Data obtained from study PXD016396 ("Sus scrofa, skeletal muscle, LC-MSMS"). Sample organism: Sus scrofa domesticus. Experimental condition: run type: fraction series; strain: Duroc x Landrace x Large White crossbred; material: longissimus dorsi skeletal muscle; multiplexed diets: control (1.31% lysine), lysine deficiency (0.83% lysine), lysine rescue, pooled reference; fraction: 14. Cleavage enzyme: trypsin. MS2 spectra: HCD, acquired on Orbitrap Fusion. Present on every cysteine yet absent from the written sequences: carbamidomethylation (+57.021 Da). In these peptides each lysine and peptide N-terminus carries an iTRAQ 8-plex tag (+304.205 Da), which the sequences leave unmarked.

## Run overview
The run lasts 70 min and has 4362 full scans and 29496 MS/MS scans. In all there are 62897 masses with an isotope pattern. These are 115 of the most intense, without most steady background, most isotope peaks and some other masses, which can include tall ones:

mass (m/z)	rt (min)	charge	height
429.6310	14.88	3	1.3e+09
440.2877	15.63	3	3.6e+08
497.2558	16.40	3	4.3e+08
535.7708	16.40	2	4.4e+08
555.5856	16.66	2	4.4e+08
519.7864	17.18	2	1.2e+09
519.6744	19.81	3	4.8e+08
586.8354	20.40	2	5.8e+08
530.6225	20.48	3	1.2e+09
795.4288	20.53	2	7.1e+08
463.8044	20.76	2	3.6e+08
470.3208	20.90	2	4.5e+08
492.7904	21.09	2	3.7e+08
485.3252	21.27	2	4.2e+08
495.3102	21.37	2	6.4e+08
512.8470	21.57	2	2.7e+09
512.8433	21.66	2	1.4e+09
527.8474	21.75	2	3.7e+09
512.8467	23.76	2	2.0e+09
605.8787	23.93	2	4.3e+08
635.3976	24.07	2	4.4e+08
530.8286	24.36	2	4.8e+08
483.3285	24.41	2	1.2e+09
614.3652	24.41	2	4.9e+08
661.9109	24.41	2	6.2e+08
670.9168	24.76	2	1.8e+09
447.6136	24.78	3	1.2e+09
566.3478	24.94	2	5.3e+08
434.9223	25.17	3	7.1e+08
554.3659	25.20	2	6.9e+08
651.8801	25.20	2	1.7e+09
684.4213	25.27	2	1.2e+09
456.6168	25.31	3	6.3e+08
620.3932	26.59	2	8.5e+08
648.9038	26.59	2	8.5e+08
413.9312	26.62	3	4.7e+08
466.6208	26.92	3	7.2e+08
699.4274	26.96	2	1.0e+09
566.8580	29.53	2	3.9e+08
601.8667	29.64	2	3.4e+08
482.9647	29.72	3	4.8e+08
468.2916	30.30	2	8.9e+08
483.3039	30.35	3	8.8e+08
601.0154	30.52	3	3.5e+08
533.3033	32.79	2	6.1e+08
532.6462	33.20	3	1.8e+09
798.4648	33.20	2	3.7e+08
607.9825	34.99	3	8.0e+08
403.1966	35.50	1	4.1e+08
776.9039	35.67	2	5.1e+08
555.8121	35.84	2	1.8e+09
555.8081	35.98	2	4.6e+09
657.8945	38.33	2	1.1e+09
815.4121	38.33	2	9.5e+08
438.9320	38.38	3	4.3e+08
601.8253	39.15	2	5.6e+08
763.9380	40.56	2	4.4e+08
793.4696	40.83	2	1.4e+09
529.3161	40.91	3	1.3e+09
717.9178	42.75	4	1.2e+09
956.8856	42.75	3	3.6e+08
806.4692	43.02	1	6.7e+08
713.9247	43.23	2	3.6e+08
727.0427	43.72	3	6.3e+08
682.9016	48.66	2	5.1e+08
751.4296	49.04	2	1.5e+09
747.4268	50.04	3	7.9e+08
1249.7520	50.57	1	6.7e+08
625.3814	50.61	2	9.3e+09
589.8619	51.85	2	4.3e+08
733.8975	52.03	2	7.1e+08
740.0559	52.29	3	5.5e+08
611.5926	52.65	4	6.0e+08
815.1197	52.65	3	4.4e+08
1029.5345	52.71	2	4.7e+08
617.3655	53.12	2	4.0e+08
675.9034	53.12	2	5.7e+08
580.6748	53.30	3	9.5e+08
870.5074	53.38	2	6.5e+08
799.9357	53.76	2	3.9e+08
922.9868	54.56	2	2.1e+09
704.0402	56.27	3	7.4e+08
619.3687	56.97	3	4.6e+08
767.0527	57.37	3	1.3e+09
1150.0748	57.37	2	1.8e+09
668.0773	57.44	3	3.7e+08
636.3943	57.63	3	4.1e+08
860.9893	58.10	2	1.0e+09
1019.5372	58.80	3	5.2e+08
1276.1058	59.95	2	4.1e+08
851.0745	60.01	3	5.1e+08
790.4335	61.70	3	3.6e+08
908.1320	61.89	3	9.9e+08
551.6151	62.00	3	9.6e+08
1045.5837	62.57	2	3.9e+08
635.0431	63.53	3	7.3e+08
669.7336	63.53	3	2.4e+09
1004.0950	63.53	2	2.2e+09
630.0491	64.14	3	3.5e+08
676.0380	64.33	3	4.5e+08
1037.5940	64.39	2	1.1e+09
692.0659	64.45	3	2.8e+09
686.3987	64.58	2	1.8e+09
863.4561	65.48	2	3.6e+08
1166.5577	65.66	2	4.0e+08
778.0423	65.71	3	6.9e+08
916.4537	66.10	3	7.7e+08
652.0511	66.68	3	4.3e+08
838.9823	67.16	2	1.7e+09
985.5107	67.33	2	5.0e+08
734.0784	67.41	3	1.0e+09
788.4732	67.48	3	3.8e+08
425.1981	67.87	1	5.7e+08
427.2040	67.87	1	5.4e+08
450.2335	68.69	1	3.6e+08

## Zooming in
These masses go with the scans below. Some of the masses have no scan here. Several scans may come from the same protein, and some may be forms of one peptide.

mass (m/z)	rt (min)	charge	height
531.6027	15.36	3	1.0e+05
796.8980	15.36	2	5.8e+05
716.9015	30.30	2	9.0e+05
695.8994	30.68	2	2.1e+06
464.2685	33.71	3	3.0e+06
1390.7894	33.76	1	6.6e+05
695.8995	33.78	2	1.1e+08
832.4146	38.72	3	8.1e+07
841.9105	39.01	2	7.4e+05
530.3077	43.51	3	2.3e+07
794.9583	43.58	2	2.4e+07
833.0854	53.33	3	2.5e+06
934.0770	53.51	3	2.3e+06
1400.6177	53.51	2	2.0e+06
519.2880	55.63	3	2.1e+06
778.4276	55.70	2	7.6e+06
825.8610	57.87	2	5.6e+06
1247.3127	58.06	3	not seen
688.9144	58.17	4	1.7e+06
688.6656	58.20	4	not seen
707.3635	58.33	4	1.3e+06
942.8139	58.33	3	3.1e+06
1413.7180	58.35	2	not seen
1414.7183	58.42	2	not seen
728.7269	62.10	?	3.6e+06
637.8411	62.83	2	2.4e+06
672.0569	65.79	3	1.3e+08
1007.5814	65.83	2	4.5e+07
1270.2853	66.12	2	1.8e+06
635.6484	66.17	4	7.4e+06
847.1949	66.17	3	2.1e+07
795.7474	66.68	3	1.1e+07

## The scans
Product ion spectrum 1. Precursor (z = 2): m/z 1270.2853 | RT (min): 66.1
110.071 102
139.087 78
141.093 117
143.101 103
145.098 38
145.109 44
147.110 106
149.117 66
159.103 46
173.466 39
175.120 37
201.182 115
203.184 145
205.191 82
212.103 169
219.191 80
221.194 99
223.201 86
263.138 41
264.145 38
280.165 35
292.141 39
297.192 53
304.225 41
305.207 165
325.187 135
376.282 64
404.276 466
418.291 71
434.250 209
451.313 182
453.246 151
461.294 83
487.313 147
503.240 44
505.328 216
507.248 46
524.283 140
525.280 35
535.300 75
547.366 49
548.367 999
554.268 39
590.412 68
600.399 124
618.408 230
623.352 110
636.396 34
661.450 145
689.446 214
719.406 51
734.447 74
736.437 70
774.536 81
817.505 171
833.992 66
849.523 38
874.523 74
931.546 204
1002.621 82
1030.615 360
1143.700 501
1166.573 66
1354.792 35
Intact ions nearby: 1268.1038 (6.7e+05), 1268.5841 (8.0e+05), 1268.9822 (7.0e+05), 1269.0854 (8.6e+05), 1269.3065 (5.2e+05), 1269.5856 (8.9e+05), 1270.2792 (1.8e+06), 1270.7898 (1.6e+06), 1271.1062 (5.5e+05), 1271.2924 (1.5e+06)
Assignments: y1 = 451.313, y2 = 548.367, y3 = 661.450, y4 = 774.536, b1 = 404.276, b2 = 505.328, b3 = 618.408, b4 = 689.446, b5 = 817.505, b6 = 874.523, b7 = 931.546, b8 = 1030.615, b9 = 1143.700, b11 = 1354.792, b2-H2O = 487.313, b3-H2O = 600.399, a1 = 376.282, a3 = 590.412, a8 = 1002.621, internal PN = 212.103, internal LPN = 325.187, internal PNIQ = 453.246, internal PNIQA = 524.283
Putative IDs:
  VTIAQGGVLPNIQAVLLPK - very high, 99%
Protein: a variant or close relative of MacroH2A.1 histone (MACROH2A1, A0A4X1UYY5)

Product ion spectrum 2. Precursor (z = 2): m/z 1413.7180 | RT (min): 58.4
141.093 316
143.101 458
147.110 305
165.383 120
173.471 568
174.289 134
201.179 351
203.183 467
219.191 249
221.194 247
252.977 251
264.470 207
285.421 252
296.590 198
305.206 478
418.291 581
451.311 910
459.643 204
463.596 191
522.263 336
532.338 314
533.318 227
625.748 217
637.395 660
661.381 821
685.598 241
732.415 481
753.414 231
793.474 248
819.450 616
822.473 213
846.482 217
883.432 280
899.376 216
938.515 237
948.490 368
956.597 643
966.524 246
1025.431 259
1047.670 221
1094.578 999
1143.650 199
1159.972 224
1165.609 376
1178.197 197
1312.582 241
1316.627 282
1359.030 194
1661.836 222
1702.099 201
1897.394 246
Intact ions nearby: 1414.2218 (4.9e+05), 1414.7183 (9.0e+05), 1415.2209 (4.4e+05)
Assignments: y1 = 451.311, y2 = 637.395, y12 = 1661.836, b1 = 418.291, b2 = 532.338, b3 = 661.381, b4 = 732.415, b5 = 819.450, b6 = 966.524, b7 = 1094.578, b8 = 1165.609, internal PPGGNV = 522.263
Putative IDs:
  LNEASFQAPPGGNVCEVDWK - very high, 99%
Protein: Synaptophysin like 1 (SYPL1, A0A8W4FCL5)

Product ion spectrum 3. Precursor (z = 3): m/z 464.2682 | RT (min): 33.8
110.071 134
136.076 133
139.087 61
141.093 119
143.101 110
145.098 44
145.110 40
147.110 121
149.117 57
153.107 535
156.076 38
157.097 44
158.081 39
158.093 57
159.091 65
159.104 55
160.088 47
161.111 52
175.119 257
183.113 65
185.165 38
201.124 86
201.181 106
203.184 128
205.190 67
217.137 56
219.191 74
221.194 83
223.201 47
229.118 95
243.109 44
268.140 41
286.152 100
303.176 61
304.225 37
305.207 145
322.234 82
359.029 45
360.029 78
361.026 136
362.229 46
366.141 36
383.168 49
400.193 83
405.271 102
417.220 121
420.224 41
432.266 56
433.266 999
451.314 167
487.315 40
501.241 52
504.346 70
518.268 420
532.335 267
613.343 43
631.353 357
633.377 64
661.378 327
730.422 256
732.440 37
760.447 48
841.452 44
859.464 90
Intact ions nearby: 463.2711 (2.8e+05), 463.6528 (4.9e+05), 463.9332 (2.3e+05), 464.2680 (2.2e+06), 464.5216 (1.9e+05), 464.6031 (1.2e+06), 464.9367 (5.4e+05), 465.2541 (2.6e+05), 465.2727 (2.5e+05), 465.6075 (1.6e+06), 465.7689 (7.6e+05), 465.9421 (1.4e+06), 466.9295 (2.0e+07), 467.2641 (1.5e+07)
Assignments: y1 = 175.119, y2 = 303.176, y3 = 417.220, y4 = 518.268, y5 = 631.353, y6 = 730.422, y7 = 859.464, b1 = 433.266, b2 = 532.335, b3 = 661.378, b4 = 760.447, y1-NH3 = 158.093, y2-NH3 = 286.152, y3-NH3 = 400.193, y4-NH3 = 501.241, y5-H2O = 613.343, y7-H2O = 841.452, a1 = 405.271, a2 = 504.346, a3 = 633.377, internal VE-CO = 201.124, internal VE = 229.118, internal NQ = 243.109
Putative IDs:
  QVEVLTNQR - very high, 99%
Protein: Desmin (DES, P02540)

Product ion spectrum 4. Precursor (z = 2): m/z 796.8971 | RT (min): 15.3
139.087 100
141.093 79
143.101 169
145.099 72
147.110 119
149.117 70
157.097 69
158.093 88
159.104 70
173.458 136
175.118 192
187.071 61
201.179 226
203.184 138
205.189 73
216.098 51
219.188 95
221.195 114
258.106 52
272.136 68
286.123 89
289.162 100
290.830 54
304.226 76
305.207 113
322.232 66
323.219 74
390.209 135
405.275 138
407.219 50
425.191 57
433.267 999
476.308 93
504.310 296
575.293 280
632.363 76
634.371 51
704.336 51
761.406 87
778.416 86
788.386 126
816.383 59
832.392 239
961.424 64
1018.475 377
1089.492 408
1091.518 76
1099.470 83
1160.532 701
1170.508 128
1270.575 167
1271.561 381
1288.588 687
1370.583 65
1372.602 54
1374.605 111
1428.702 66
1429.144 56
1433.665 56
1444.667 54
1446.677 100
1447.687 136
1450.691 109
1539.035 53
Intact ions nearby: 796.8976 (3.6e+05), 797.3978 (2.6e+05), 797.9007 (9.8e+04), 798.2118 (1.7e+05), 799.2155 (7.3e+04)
Assignments: y1 = 175.118, y3 = 289.162, y4 = 390.209, y6 = 575.293, y7 = 704.336, y8 = 832.392, y9 = 961.424, y11 = 1089.492, y12 = 1160.532, b1 = 433.267, b2 = 504.310, b4 = 632.363, b5 = 761.406, y1-NH3 = 158.093, y3-NH3 = 272.136, a1 = 405.275, a2 = 476.308, precursor-NH3²⁺ = 788.386, internal GE = 187.071, internal NT = 216.098, internal EQ = 258.106
Putative IDs:
  QAAGEQEANTGGR - very high, 99%
Protein: Calponin-homology (CH) domain-containing protein (A0A8D0MQ24)

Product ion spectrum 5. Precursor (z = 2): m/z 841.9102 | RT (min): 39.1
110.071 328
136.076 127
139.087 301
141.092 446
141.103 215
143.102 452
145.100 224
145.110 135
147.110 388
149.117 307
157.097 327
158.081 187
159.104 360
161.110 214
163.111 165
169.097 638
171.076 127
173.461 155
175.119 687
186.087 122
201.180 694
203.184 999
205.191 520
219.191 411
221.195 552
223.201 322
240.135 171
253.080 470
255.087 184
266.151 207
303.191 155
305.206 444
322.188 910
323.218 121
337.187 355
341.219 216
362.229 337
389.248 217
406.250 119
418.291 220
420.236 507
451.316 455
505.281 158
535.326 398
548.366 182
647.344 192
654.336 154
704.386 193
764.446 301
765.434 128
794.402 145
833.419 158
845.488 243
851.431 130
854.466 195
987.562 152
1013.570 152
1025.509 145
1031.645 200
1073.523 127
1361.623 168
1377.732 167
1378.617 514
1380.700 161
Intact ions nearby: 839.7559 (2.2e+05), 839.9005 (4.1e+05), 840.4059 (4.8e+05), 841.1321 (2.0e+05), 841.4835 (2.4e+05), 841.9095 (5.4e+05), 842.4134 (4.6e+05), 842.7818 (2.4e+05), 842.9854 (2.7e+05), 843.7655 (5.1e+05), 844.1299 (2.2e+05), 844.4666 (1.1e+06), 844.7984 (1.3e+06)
Assignments: y1 = 175.119, y2 = 322.188, b1 = 362.229, b5 = 647.344, b6 = 794.402, b7 = 851.431, b13 = 1361.623, b7-H2O = 833.419
Putative IDs:
  GGGGNFGPGPGSN(deam)FR - moderate, 75%
Protein: Heterogeneous nuclear ribonucleoproteins A2/B1 (HNRNPA2B1, A0A8D1R1L4), if the peptide is right

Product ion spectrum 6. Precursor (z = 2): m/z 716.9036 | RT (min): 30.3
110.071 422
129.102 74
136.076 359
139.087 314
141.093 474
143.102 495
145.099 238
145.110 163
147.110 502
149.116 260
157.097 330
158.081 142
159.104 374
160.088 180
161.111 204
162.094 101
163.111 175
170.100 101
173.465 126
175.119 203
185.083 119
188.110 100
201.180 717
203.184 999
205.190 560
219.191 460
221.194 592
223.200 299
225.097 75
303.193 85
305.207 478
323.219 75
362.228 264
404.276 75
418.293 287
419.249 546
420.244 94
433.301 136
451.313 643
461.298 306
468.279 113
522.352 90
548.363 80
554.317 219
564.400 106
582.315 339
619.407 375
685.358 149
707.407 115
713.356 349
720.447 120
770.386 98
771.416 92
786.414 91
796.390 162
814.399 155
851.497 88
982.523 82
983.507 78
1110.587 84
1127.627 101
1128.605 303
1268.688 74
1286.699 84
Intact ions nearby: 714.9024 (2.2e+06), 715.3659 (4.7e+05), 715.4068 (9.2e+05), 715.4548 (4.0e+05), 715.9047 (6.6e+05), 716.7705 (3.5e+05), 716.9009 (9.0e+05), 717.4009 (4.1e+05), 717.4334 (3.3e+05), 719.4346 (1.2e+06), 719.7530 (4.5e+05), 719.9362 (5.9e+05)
Assignments: y1 = 451.313, y2 = 522.352, y3 = 619.407, y4 = 720.447, y5 = 851.497, b1 = 419.249, b2 = 582.315, b3 = 713.356, b4 = 814.399, y1-H2O = 433.301, b4-H2O = 796.390, a2 = 554.317, a3 = 685.358, imm Y = 136.076
Putative IDs:
  NYMTPAK - very high, 99%
Protein: Leucine--tRNA ligase, cytoplasmic (A0A8D1IU79)

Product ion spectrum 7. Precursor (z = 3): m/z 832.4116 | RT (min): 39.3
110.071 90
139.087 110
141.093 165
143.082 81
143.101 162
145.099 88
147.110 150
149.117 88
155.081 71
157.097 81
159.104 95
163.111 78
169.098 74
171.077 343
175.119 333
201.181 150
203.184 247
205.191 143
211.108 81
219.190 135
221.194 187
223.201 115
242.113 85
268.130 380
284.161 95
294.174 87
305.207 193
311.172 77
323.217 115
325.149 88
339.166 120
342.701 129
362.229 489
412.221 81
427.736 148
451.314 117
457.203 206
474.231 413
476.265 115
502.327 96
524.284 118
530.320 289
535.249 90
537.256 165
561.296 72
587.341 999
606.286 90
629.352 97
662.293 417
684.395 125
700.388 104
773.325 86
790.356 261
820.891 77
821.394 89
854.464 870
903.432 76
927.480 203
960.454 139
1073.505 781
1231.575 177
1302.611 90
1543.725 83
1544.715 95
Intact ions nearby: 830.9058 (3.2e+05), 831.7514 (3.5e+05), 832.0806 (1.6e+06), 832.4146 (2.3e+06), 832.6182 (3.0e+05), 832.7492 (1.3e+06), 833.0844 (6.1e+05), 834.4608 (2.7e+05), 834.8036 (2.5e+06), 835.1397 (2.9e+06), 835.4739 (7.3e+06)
Assignments: y1 = 175.119, y4 = 474.231, y6 = 662.293, y7 = 790.356, y8 = 903.432, y9 = 960.454, y10 = 1073.505, y10²⁺ = 537.256, y4-NH3 = 457.203, y7-NH3 = 773.325, internal SGP = 242.113, internal GPP(ox) = 268.130, internal P(ox)GL = 284.161, internal GPP(ox)G = 325.149, internal AGPP(ox) = 339.166, internal P(ox)GLQ = 412.221
Putative IDs:
  GASGPAGPP(ox)GAQGPP(ox)GLQGMP(ox)GER - very low, 30%
Protein: Collagen type II alpha 1 chain (COL2A1, A0A8D0WGK8), if the peptide is right

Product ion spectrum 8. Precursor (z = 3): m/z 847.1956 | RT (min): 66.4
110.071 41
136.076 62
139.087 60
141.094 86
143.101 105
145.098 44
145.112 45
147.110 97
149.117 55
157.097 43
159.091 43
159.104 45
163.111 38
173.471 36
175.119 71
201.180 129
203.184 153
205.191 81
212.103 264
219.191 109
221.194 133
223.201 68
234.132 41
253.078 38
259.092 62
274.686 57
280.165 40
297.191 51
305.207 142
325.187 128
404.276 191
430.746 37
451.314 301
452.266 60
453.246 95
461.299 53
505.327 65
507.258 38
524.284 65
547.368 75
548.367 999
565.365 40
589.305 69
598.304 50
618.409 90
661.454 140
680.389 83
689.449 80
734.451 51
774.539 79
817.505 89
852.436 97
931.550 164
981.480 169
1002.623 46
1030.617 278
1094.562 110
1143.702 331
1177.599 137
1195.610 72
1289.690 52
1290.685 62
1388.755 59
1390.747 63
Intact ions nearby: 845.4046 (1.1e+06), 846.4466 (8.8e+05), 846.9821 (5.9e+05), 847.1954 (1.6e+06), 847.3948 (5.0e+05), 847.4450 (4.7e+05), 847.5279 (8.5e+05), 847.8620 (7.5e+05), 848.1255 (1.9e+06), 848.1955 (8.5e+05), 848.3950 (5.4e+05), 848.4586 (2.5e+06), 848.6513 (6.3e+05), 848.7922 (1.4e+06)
The same neutral mass as scan 1, in a different charge state and at about the same time. Recurring here: that scan's b5, b7, b8, b9, y1, y2, y3 and y4.
Assignments: y1 = 451.314, y2 = 548.367, y2²⁺ = 274.686, y3 = 661.454, y4 = 774.539, b1 = 404.276, b2 = 505.327, b3 = 618.409, b4 = 689.449, b5 = 817.505, b7 = 931.550, b8 = 1030.617, b9 = 1143.702, a8 = 1002.623, internal GV = 157.097, internal PN = 212.103, internal LPN = 325.187, internal PNIQ = 453.246, internal PNIQA = 524.284
Putative IDs:
  VTIAQGGVLPNIQAVLLPK - very high, 99%
Protein: a variant or close relative of MacroH2A.1 histone (MACROH2A1, A0A4X1UYY5)

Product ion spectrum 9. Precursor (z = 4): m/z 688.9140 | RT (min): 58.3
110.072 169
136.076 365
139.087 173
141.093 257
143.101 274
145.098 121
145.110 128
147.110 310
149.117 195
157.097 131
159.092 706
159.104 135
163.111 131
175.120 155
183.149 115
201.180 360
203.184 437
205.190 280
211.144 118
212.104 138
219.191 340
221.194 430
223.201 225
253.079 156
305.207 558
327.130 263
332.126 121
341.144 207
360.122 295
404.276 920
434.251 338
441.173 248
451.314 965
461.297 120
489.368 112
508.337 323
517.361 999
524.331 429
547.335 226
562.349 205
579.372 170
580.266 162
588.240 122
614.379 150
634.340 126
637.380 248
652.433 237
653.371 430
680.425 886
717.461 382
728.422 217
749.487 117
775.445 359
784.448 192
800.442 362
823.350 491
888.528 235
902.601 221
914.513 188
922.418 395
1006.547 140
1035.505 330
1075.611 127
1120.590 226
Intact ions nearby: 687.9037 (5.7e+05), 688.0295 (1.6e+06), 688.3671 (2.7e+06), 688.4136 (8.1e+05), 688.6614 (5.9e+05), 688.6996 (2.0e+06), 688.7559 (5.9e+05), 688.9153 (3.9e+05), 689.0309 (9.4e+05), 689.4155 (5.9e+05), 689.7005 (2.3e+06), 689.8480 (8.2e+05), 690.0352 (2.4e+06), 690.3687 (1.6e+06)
Assignments: y1 = 451.314, y2 = 579.372, b1 = 434.251, b2 = 547.335, b4 = 775.445, b5 = 888.528, b7²⁺ = 717.461, y2-NH3 = 562.349
Putative IDs:
  EIIDLIKPDQVEGIQK as its M+2 isotope - high, 95%
Protein: Kinectin 1 (KTN1, A0A4X1W7P8)

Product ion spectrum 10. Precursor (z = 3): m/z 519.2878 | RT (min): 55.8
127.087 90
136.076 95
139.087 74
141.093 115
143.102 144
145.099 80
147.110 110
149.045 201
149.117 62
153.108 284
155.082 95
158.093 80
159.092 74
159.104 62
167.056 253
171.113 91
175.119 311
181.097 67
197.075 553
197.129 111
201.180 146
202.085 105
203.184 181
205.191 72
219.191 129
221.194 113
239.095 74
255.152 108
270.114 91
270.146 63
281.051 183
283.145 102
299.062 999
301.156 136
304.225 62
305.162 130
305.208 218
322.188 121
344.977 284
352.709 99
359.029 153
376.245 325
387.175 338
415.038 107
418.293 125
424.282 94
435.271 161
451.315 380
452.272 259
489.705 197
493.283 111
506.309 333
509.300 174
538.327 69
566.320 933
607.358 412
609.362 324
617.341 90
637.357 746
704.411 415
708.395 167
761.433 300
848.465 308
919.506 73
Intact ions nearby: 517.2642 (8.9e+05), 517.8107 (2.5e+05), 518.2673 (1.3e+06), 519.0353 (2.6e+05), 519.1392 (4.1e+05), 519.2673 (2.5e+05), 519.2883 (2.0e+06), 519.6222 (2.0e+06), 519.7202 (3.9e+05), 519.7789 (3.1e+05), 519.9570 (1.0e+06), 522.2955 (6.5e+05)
Assignments: y1 = 175.119, y2 = 322.188, y3 = 435.271, y4 = 506.309, y5 = 607.358, y6 = 704.411, y6²⁺ = 352.709, y7 = 761.433, y8 = 848.465, y9 = 919.506, b2 = 509.300, b3 = 566.320, b4 = 637.357, b5 = 708.395, y1-NH3 = 158.093, y2-NH3 = 305.162, a1 = 424.282, a3 = 538.327, internal GP-CO = 127.087, internal GP = 155.082, internal PTA = 270.146
Putative IDs:
  FGGAASGPTALFR - very high, 99%
Protein: Calponin-homology (CH) domain-containing protein (A0A8D0MQ24)

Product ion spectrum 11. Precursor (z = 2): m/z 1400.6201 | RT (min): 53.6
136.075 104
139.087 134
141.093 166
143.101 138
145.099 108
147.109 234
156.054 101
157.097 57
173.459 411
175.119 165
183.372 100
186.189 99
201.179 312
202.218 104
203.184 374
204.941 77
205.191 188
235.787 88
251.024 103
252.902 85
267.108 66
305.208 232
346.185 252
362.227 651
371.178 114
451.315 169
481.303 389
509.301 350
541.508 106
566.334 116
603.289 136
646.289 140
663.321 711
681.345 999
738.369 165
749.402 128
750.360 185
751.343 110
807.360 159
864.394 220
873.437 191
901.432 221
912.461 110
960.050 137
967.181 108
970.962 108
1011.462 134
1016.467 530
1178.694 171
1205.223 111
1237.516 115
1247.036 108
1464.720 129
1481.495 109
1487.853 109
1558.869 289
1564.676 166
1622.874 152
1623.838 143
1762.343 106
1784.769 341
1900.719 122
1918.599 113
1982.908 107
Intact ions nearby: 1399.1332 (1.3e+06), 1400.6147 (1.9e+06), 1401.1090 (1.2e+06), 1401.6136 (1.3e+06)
Assignments: y1 = 175.119, y4 = 346.185, y7 = 663.321, y8 = 750.360, y9 = 807.360, y10 = 864.394, y11 = 1011.462, y19 = 1564.676, y21 = 1784.769, b1 = 362.227, b2 = 509.301, b3 = 566.334, b4 = 681.345, b5 = 738.369, b6 = 901.432, b7 = 1016.467, y7-NH3 = 646.289, a2 = 481.303, a6 = 873.437, imm Y = 136.075
Putative IDs:
  GFGDGYN(deam)GYGGGPGGGNFGGSPGYGGGR - high, 85%
Protein: Heterogeneous nuclear ribonucleoproteins A2/B1 (HNRNPA2B1, A0A8D1R1L4)

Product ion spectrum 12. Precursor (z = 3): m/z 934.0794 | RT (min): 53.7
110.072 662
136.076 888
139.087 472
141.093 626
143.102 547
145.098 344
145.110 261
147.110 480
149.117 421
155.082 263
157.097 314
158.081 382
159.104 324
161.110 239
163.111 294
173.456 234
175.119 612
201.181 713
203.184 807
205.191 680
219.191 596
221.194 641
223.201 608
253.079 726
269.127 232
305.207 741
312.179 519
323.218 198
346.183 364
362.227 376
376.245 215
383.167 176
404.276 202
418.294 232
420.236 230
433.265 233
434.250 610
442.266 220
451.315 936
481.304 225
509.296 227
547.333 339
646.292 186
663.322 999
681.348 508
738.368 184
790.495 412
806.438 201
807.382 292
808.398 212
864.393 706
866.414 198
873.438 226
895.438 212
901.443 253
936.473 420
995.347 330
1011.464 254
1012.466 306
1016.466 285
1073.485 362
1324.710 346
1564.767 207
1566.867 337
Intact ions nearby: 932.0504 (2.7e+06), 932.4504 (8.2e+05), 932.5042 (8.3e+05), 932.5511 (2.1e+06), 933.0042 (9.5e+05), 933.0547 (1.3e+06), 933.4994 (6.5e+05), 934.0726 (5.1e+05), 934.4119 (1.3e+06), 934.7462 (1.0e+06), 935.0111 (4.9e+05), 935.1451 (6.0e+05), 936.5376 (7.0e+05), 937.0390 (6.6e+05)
Same neutral mass as scan 11, in a different charge state and at about the same time. The peaks in common include that scan's b5, b6, b7, y1, y4, y7, y10 and y11.
Assignments: y1 = 175.119, y4 = 346.183, y7 = 663.322, y9 = 807.382, y10 = 864.393, y11 = 1011.464, b2 = 509.296, b4 = 681.348, b5 = 738.368, b6 = 901.443, b7 = 1016.466, b8 = 1073.485, y7-NH3 = 646.292, a2 = 481.304, a6 = 873.438, internal GGGP = 269.127, internal PGGGN = 383.167, imm Y = 136.076, y11 M+1 = 1012.466
Putative IDs:
  GFGDGYN(deam)GYGGGPGGGNFGGSPGYGGGR - high, 90%
Protein: Heterogeneous nuclear ribonucleoproteins A2/B1 (HNRNPA2B1, A0A8D1R1L4)

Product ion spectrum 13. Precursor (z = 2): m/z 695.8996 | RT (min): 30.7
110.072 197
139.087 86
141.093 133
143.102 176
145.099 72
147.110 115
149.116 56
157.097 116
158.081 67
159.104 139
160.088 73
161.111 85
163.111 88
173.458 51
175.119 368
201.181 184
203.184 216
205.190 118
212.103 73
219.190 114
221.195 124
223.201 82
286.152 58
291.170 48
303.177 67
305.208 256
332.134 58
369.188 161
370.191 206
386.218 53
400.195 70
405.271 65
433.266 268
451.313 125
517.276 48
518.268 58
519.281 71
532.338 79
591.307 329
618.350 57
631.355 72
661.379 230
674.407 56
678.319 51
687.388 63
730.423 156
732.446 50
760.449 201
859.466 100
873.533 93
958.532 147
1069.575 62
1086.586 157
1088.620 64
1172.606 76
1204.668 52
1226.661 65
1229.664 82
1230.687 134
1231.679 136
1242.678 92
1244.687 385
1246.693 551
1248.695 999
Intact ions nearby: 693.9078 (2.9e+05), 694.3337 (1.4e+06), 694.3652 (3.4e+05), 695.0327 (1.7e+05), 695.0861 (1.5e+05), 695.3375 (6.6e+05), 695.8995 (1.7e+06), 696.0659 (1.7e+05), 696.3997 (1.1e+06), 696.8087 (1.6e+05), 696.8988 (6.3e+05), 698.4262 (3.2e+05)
The same neutral mass as scan 3, in a different charge state, but 3 min earlier. Shared peaks include that scan's b3, b4, y1, y2, y4, y5, y6 and y7.
Assignments: y1 = 175.119, y2 = 303.177, y4 = 518.268, y5 = 631.355, y6 = 730.423, y7 = 859.466, y8 = 958.532, b1 = 433.266, b2 = 532.338, b3 = 661.379, b4 = 760.449, b5 = 873.533, b7 = 1088.620, y2-NH3 = 286.152, y3-NH3 = 400.195, a1 = 405.271, precursor-NH3²⁺ = 687.388
Putative IDs:
  QVEVLTNQR - very high, 99%
Protein: Desmin (DES, P02540)

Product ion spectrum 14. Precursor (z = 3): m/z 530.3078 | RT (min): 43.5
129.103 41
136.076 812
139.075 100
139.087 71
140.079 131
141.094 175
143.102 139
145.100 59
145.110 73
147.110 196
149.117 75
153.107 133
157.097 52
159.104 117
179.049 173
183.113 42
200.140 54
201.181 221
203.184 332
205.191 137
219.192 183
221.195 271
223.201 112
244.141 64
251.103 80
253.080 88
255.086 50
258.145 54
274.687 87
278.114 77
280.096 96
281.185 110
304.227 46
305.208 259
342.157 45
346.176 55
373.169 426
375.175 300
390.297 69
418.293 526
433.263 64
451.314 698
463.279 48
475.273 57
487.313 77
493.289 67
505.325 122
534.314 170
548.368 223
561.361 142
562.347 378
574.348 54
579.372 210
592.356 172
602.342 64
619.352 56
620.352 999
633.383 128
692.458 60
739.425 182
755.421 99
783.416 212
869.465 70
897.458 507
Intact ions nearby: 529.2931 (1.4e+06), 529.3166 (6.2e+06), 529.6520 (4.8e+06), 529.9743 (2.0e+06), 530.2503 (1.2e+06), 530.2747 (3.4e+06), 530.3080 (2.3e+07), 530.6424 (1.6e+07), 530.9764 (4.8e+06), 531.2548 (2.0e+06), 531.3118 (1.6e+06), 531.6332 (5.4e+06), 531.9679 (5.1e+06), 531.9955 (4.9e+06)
Assignments: y1 = 451.314, y2 = 579.372, y3 = 692.458, b1 = 418.293, b2 = 505.325, b3 = 620.352, b4 = 783.416, b5 = 897.458, y2-H2O = 561.361, y2-NH3 = 562.347, b2-H2O = 487.313, b3-H2O = 602.342, a1 = 390.297, a3 = 592.356, a4 = 755.421, a5 = 869.465, internal YN = 278.114, imm Y = 136.076
Putative IDs:
  LSDYNIQK - low, 50%
  LSDYNLQK - low, 50%
The sequence fits with Ile and with Leu.
Protein: Polyubiquitin-C (UBC, P0CG68) (or a close relative)

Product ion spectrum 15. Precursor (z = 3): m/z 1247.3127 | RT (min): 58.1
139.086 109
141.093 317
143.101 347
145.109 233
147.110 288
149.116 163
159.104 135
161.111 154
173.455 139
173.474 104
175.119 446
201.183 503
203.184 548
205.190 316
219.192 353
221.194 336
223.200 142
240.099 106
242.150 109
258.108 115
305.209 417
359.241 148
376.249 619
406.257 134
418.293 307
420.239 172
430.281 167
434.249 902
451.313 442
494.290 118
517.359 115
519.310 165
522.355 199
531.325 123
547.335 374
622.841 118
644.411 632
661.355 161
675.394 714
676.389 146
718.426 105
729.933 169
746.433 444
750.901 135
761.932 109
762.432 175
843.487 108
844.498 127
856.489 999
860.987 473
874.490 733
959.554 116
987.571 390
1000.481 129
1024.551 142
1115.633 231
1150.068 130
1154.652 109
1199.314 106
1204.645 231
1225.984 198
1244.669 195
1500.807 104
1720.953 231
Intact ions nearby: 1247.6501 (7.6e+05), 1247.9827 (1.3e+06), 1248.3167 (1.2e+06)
Assignments: y1 = 175.119, y3 = 359.241, y4 = 430.281, y5 = 531.325, y6 = 644.411, y8 = 856.489, y11²⁺ = 761.932, b1 = 434.249, b2 = 547.335, b3 = 675.394, b4 = 746.433, b5 = 874.490, b6 = 987.571, b7 = 1115.633, b8 = 1244.669, b10 = 1500.807, y8-NH3²⁺ = 420.239, y11-CH4SO²⁺ = 729.933, a1 = 406.257, precursor-CH4SO³⁺ = 1225.984, internal QE-H2O = 240.099, internal LQ = 242.150, internal QE = 258.108, y11²⁺ M+1 = 762.432
Putative IDs:
  ELQAQLQEQQVQVEM(ox)DM(ox)SKPDLTAALR - very high, 99%
Protein: Desmin (DES, P02540)

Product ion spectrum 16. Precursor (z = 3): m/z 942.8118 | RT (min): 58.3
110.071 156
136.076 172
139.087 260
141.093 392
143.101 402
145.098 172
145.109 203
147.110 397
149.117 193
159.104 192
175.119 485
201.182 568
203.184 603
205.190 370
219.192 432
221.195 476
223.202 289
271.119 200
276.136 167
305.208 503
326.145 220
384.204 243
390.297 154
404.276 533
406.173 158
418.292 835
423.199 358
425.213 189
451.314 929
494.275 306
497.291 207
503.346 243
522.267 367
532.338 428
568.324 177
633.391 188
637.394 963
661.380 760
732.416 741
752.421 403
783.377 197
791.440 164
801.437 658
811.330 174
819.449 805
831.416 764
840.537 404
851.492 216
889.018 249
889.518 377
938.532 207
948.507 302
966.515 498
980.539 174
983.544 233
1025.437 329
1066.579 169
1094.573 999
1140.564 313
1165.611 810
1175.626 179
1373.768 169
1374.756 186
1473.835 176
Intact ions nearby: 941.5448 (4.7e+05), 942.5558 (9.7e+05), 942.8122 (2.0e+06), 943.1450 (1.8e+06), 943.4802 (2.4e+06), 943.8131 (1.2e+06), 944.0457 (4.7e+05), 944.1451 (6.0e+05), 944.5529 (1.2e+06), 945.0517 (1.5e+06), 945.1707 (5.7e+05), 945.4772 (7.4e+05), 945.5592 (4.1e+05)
The same neutral mass as scan 2, at another charge and at about the same time. The peaks in common include that scan's b3, b4, b5, b6, b7, b8, y1 and y2.
Assignments: y1 = 451.314, y2 = 637.394, y3 = 752.421, y4 = 851.492, y5 = 980.539, y6 = 1140.564, y12²⁺ = 831.416, b1 = 418.292, b2 = 532.338, b3 = 661.380, b4 = 732.416, b5 = 819.449, b6 = 966.515, b7 = 1094.573, b8 = 1165.611, b5-H2O = 801.437, b6-H2O = 948.507, a1 = 390.297, a3 = 633.391, a7 = 1066.579, internal FQ = 276.136, internal PGGN = 326.145, internal PPGGN = 423.199, internal PGGNV = 425.213, internal PPGGNV = 522.267
Putative IDs:
  LNEASFQAPPGGNVCEVDWK - very high, 99%
Protein: Synaptophysin like 1 (SYPL1, A0A8W4FCL5)

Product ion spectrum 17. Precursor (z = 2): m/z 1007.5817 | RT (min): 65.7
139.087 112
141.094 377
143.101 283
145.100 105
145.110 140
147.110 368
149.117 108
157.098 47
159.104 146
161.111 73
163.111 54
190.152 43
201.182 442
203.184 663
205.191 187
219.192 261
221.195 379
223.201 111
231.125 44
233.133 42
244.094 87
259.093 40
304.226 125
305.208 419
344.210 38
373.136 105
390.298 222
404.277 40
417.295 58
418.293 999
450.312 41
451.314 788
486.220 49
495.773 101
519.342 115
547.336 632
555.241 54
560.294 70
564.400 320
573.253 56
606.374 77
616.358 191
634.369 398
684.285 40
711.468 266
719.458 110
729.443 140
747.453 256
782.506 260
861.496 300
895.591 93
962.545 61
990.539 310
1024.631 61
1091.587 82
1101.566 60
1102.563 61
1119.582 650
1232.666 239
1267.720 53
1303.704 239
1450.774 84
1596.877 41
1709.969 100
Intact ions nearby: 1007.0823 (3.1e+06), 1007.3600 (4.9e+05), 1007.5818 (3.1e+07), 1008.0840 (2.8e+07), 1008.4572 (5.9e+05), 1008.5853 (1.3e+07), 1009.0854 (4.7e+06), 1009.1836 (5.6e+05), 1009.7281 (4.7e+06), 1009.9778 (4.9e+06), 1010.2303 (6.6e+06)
Assignments: y1 = 451.314, y2 = 564.400, y3 = 711.468, y4 = 782.506, y5 = 895.591, y6 = 1024.631, y8 = 1267.720, y11 = 1596.877, b1 = 418.293, b2 = 547.336, b3 = 634.369, b4 = 747.453, b5 = 861.496, b6 = 990.539, b7 = 1119.582, b8 = 1232.666, b9 = 1303.704, b10 = 1450.774, b3-H2O = 616.358, b4-H2O = 729.443, b7-H2O = 1101.566, b7-NH3 = 1102.563, a1 = 390.298, a2 = 519.342, a3 = 606.374, a4 = 719.458, a6 = 962.545, a7 = 1091.587, internal NE = 244.094, internal EE = 259.093, internal NEE = 373.136, internal LNEE = 486.220
Putative IDs:
  IESLNEEIAFLK - very high, 98%
Protein: Desmin (DES, P02540)

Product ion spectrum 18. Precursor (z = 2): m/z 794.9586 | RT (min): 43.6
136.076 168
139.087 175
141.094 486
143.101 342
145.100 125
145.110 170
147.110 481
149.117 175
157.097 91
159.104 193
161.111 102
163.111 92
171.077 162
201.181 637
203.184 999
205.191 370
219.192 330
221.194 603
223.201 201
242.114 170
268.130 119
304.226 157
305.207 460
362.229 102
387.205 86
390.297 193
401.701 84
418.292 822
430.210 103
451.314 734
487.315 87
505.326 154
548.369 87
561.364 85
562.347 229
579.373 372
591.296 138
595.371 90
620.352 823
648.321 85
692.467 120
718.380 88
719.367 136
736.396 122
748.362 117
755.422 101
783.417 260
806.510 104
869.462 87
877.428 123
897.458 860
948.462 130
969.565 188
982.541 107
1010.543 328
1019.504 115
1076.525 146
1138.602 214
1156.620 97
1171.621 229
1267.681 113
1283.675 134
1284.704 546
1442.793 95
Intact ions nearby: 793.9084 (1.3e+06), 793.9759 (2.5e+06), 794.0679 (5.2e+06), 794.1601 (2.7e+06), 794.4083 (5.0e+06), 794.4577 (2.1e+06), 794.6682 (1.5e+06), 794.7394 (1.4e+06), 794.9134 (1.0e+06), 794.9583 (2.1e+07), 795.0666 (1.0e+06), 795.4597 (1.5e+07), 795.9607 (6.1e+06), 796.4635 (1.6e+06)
Assignments: y1 = 451.314, y2 = 579.373, y3 = 692.467, y4 = 806.510, y5 = 969.565, y7 = 1171.621, b1 = 418.292, b2 = 505.326, b3 = 620.352, b4 = 783.417, b5 = 897.458, b6 = 1010.543, b7 = 1138.602, y2-H2O = 561.364, y2-NH3 = 562.347, b2-H2O = 487.315, a1 = 390.297, a4 = 755.422, a5 = 869.462, a6 = 982.541, imm Y = 136.076
Putative IDs:
  LSDYNIQK - low, 50%
  LSDYNLQK - low, 50%
The sequence fits with Ile and with Leu.
Protein: Polyubiquitin-C (UBC, P0CG68) (or a close relative)

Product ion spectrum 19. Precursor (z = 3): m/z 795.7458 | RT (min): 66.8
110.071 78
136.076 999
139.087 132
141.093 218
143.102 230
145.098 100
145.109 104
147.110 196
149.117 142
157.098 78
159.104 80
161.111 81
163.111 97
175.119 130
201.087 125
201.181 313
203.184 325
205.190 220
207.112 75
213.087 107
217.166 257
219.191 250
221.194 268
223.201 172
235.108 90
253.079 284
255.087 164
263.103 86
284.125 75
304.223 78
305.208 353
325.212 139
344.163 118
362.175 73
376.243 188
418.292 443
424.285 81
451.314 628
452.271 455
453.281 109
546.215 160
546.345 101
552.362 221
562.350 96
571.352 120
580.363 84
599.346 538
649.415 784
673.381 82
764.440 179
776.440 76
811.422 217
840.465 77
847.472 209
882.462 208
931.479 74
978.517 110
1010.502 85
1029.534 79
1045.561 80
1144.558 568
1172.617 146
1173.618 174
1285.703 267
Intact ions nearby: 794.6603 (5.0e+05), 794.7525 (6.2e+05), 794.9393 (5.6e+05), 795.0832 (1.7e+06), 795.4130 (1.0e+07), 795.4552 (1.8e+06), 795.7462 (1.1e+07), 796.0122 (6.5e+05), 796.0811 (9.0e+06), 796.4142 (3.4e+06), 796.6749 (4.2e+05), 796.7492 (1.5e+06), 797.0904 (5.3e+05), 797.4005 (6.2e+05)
Assignments: y1 = 451.314, y2 = 552.362, y3 = 649.415, y3²⁺ = 325.212, y4 = 764.440, b2 = 599.346, b4 = 811.422, b5 = 882.462, b6 = 1029.534, b7 = 1144.558, a1 = 424.285, a2 = 571.352, internal PDA = 284.125, internal PDAFD = 546.215, imm Y = 136.076
Putative IDs:
  FFPDAFDYAELDPTK as its M+1 isotope - very high, 99%
Protein: Calponin-homology (CH) domain-containing protein (A0A8D0MQ24)

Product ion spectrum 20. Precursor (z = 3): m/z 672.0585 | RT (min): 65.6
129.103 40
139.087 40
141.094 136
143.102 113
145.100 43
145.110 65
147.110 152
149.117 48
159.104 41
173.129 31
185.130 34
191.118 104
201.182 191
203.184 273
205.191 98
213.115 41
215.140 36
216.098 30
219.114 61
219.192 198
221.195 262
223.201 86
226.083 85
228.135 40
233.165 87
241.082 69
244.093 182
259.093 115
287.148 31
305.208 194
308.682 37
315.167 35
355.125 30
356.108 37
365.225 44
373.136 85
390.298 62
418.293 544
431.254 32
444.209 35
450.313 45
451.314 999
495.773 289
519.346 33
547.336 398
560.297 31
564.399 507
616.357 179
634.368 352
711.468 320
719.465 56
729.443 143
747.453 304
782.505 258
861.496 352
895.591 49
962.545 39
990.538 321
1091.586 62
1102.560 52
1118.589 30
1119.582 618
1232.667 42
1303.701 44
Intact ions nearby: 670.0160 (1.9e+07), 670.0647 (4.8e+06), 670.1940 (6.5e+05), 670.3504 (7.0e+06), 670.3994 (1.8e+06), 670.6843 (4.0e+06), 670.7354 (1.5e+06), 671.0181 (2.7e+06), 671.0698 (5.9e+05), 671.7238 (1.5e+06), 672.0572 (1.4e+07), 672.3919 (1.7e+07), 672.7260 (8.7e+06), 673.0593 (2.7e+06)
The same neutral mass as scan 17, at another charge and at about the same time. Recurring here: that scan's b7, b8, b9, y1, y2, y3, y4 and y5.
Assignments: y1 = 451.314, y2 = 564.399, y3 = 711.468, y4 = 782.505, y5 = 895.591, b1 = 418.293, b2 = 547.336, b3 = 634.368, b4 = 747.453, b5 = 861.496, b6 = 990.538, b7 = 1119.582, b8 = 1232.667, b9 = 1303.701, b3-H2O = 616.357, b4-H2O = 729.443, b7-NH3 = 1102.560, a1 = 390.298, a2 = 519.346, a6 = 962.545, a7 = 1091.586, internal AF-CO = 191.118, internal NE-CO = 216.098, internal AF = 219.114, internal NE-H2O = 226.083, internal LN = 228.135, internal EE-H2O = 241.082, internal NE = 244.093, internal EE = 259.093, internal SLN = 315.167, internal NEE-H2O = 355.125, internal NEE = 373.136, internal ESLN = 444.209
Putative IDs:
  IESLNEEIAFLK - very high, 98%
Protein: Desmin (DES, P02540)

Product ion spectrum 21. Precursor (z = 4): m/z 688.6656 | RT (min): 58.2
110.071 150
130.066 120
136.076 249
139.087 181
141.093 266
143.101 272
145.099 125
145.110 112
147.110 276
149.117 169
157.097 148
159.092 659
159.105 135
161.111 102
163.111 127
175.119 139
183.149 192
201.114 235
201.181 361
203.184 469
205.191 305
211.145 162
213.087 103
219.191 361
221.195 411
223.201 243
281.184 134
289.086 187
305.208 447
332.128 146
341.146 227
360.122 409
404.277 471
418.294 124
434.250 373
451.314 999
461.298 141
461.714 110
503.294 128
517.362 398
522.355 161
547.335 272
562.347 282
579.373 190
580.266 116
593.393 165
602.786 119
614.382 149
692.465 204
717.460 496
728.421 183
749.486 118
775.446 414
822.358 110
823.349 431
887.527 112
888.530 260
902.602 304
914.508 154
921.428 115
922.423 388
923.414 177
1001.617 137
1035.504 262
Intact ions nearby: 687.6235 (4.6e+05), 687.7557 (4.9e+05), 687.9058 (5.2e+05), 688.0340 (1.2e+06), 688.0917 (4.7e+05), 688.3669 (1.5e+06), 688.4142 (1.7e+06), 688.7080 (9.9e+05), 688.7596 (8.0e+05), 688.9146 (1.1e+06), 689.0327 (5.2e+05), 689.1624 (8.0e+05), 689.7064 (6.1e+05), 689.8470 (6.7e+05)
Assignments: y1 = 451.314, y2 = 579.373, y3 = 692.465, y4 = 749.486, b1 = 434.250, b2 = 547.335, b4 = 775.446, b5 = 888.530, b6 = 1001.617, b7²⁺ = 717.460, b10²⁺ = 887.527, y2-NH3 = 562.347, internal PDQ = 341.146
Putative IDs:
  EIIDLIKPDQVEGIQK as its M+1 isotope - very high, 99%
Protein: Kinectin 1 (KTN1, A0A4X1W7P8)

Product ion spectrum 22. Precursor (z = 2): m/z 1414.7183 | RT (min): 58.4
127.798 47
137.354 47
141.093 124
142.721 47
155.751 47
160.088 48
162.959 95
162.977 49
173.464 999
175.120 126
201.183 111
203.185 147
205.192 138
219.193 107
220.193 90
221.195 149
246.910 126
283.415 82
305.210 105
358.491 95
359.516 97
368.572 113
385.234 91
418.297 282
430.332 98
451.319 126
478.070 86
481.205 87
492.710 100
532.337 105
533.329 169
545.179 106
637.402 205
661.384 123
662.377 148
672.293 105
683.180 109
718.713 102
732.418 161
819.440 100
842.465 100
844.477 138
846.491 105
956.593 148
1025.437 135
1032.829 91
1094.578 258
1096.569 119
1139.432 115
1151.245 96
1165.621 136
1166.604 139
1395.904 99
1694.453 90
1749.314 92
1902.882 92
Assignments: y1 = 451.319, y2 = 637.402, b1 = 418.297, b2 = 532.337, b3 = 661.384, b4 = 732.418, b5 = 819.440, b7 = 1094.578, b8 = 1165.621
Putative IDs:
  LNEASFQAPPGGNVCEVDWK as its M+2 isotope - high, 85%
Protein: Synaptophysin like 1 (SYPL1, A0A8W4FCL5)

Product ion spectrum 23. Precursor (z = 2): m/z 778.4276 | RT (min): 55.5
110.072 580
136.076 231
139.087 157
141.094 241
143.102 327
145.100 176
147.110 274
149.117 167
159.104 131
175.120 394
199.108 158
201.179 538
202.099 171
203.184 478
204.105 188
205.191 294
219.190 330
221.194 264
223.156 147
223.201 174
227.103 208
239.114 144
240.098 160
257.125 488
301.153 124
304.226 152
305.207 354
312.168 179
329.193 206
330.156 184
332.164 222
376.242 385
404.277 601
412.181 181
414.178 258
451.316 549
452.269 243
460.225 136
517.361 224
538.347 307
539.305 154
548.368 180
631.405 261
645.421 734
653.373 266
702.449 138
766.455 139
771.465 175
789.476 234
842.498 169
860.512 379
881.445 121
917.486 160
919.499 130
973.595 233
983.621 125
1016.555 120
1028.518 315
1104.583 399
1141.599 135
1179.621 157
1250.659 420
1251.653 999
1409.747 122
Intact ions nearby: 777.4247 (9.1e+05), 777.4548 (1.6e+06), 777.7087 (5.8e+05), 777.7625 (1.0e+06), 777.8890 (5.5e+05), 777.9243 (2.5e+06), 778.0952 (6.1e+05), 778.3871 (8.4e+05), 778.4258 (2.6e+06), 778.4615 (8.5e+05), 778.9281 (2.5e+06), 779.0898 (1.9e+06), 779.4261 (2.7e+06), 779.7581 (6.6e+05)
Assignments: y1 = 175.120, y9 = 919.499, y12 = 1104.583
Putative IDs:
  FGGAASGPTALFR - moderate, 80%
  AYVSTLMGVPGR as its M+1 isotope - very low, 5%
More than one peptide fits the precursor and some of the fragments.
Protein: Calponin-homology (CH) domain-containing protein (A0A8D0MQ24), if the peptide is right

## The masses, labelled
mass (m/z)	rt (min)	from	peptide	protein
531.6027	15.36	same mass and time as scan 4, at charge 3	QAAGEQEANTGGR	Calponin-homology (CH) domain-containing protein (A0A8D0MQ24)
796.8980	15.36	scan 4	QAAGEQEANTGGR	Calponin-homology (CH) domain-containing protein (A0A8D0MQ24)
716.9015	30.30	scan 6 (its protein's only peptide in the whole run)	NYMTPAK	Leucine--tRNA ligase, cytoplasmic (A0A8D1IU79) (rests on one peptide)
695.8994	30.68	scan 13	QVEVLTNQR	DES
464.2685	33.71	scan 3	QVEVLTNQR	DES
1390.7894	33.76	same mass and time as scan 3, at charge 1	QVEVLTNQR	DES
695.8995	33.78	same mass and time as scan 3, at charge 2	QVEVLTNQR	DES
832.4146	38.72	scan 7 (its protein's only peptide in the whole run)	GASGPAGPP(ox)GAQGPP(ox)GLQGMP(ox)GER (only a guess)	COL2A1, if the peptide is right (rests on one peptide)
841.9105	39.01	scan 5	GGGGNFGPGPGSN(deam)FR (uncertain)	HNRNPA2B1, if the peptide is right
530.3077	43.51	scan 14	LSDYNIQK (I or L uncertain)	UBC (or a close relative)
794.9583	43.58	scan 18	LSDYNIQK (I or L uncertain)	UBC (or a close relative)
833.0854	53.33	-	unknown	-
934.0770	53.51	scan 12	GFGDGYN(deam)GYGGGPGGGNFGGSPGYGGGR	HNRNPA2B1
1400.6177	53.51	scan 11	GFGDGYN(deam)GYGGGPGGGNFGGSPGYGGGR	HNRNPA2B1
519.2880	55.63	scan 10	FGGAASGPTALFR	Calponin-homology (CH) domain-containing protein (A0A8D0MQ24)
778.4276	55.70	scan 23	FGGAASGPTALFR (uncertain)	Calponin-homology (CH) domain-containing protein (A0A8D0MQ24), if the peptide is right
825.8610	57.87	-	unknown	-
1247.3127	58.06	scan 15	ELQAQLQEQQVQVEM(ox)DM(ox)SKPDLTAALR	DES
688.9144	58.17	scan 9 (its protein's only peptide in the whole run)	EIIDLIKPDQVEGIQK as its M+2 isotope	KTN1 (rests on one peptide)
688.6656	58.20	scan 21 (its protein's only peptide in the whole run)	EIIDLIKPDQVEGIQK as its M+1 isotope	KTN1 (rests on one peptide)
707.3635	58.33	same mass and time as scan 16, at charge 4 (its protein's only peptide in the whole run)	LNEASFQAPPGGNVCEVDWK	SYPL1 (rests on one peptide)
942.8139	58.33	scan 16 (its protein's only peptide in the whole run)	LNEASFQAPPGGNVCEVDWK	SYPL1 (rests on one peptide)
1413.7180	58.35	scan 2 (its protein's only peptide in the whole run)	LNEASFQAPPGGNVCEVDWK	SYPL1 (rests on one peptide)
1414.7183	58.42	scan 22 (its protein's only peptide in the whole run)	LNEASFQAPPGGNVCEVDWK as its M+2 isotope	SYPL1 (rests on one peptide)
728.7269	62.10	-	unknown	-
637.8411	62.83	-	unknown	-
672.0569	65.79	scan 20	IESLNEEIAFLK	DES
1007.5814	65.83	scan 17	IESLNEEIAFLK	DES
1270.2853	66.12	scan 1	VTIAQGGVLPNIQAVLLPK	a variant or close relative of MACROH2A1
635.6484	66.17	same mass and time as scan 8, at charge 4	VTIAQGGVLPNIQAVLLPK	a variant or close relative of MACROH2A1
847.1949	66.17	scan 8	VTIAQGGVLPNIQAVLLPK	a variant or close relative of MACROH2A1
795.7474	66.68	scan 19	FFPDAFDYAELDPTK as its M+1 isotope	Calponin-homology (CH) domain-containing protein (A0A8D0MQ24)

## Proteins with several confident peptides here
- Scans 3, 13, 15, 17 and 20: 3 peptides of Desmin (DES, P02540). These scans cover residues 166-174, 230-241 and 250-276 of its 471 residues.
- Scans 4, 10 and 19: 3 peptides of Calponin-homology (CH) domain-containing protein (A0A8D0MQ24). These scans cover residues 180-192, 468-480 and 532-546 of its 606 residues. Scan 23 may belong here too.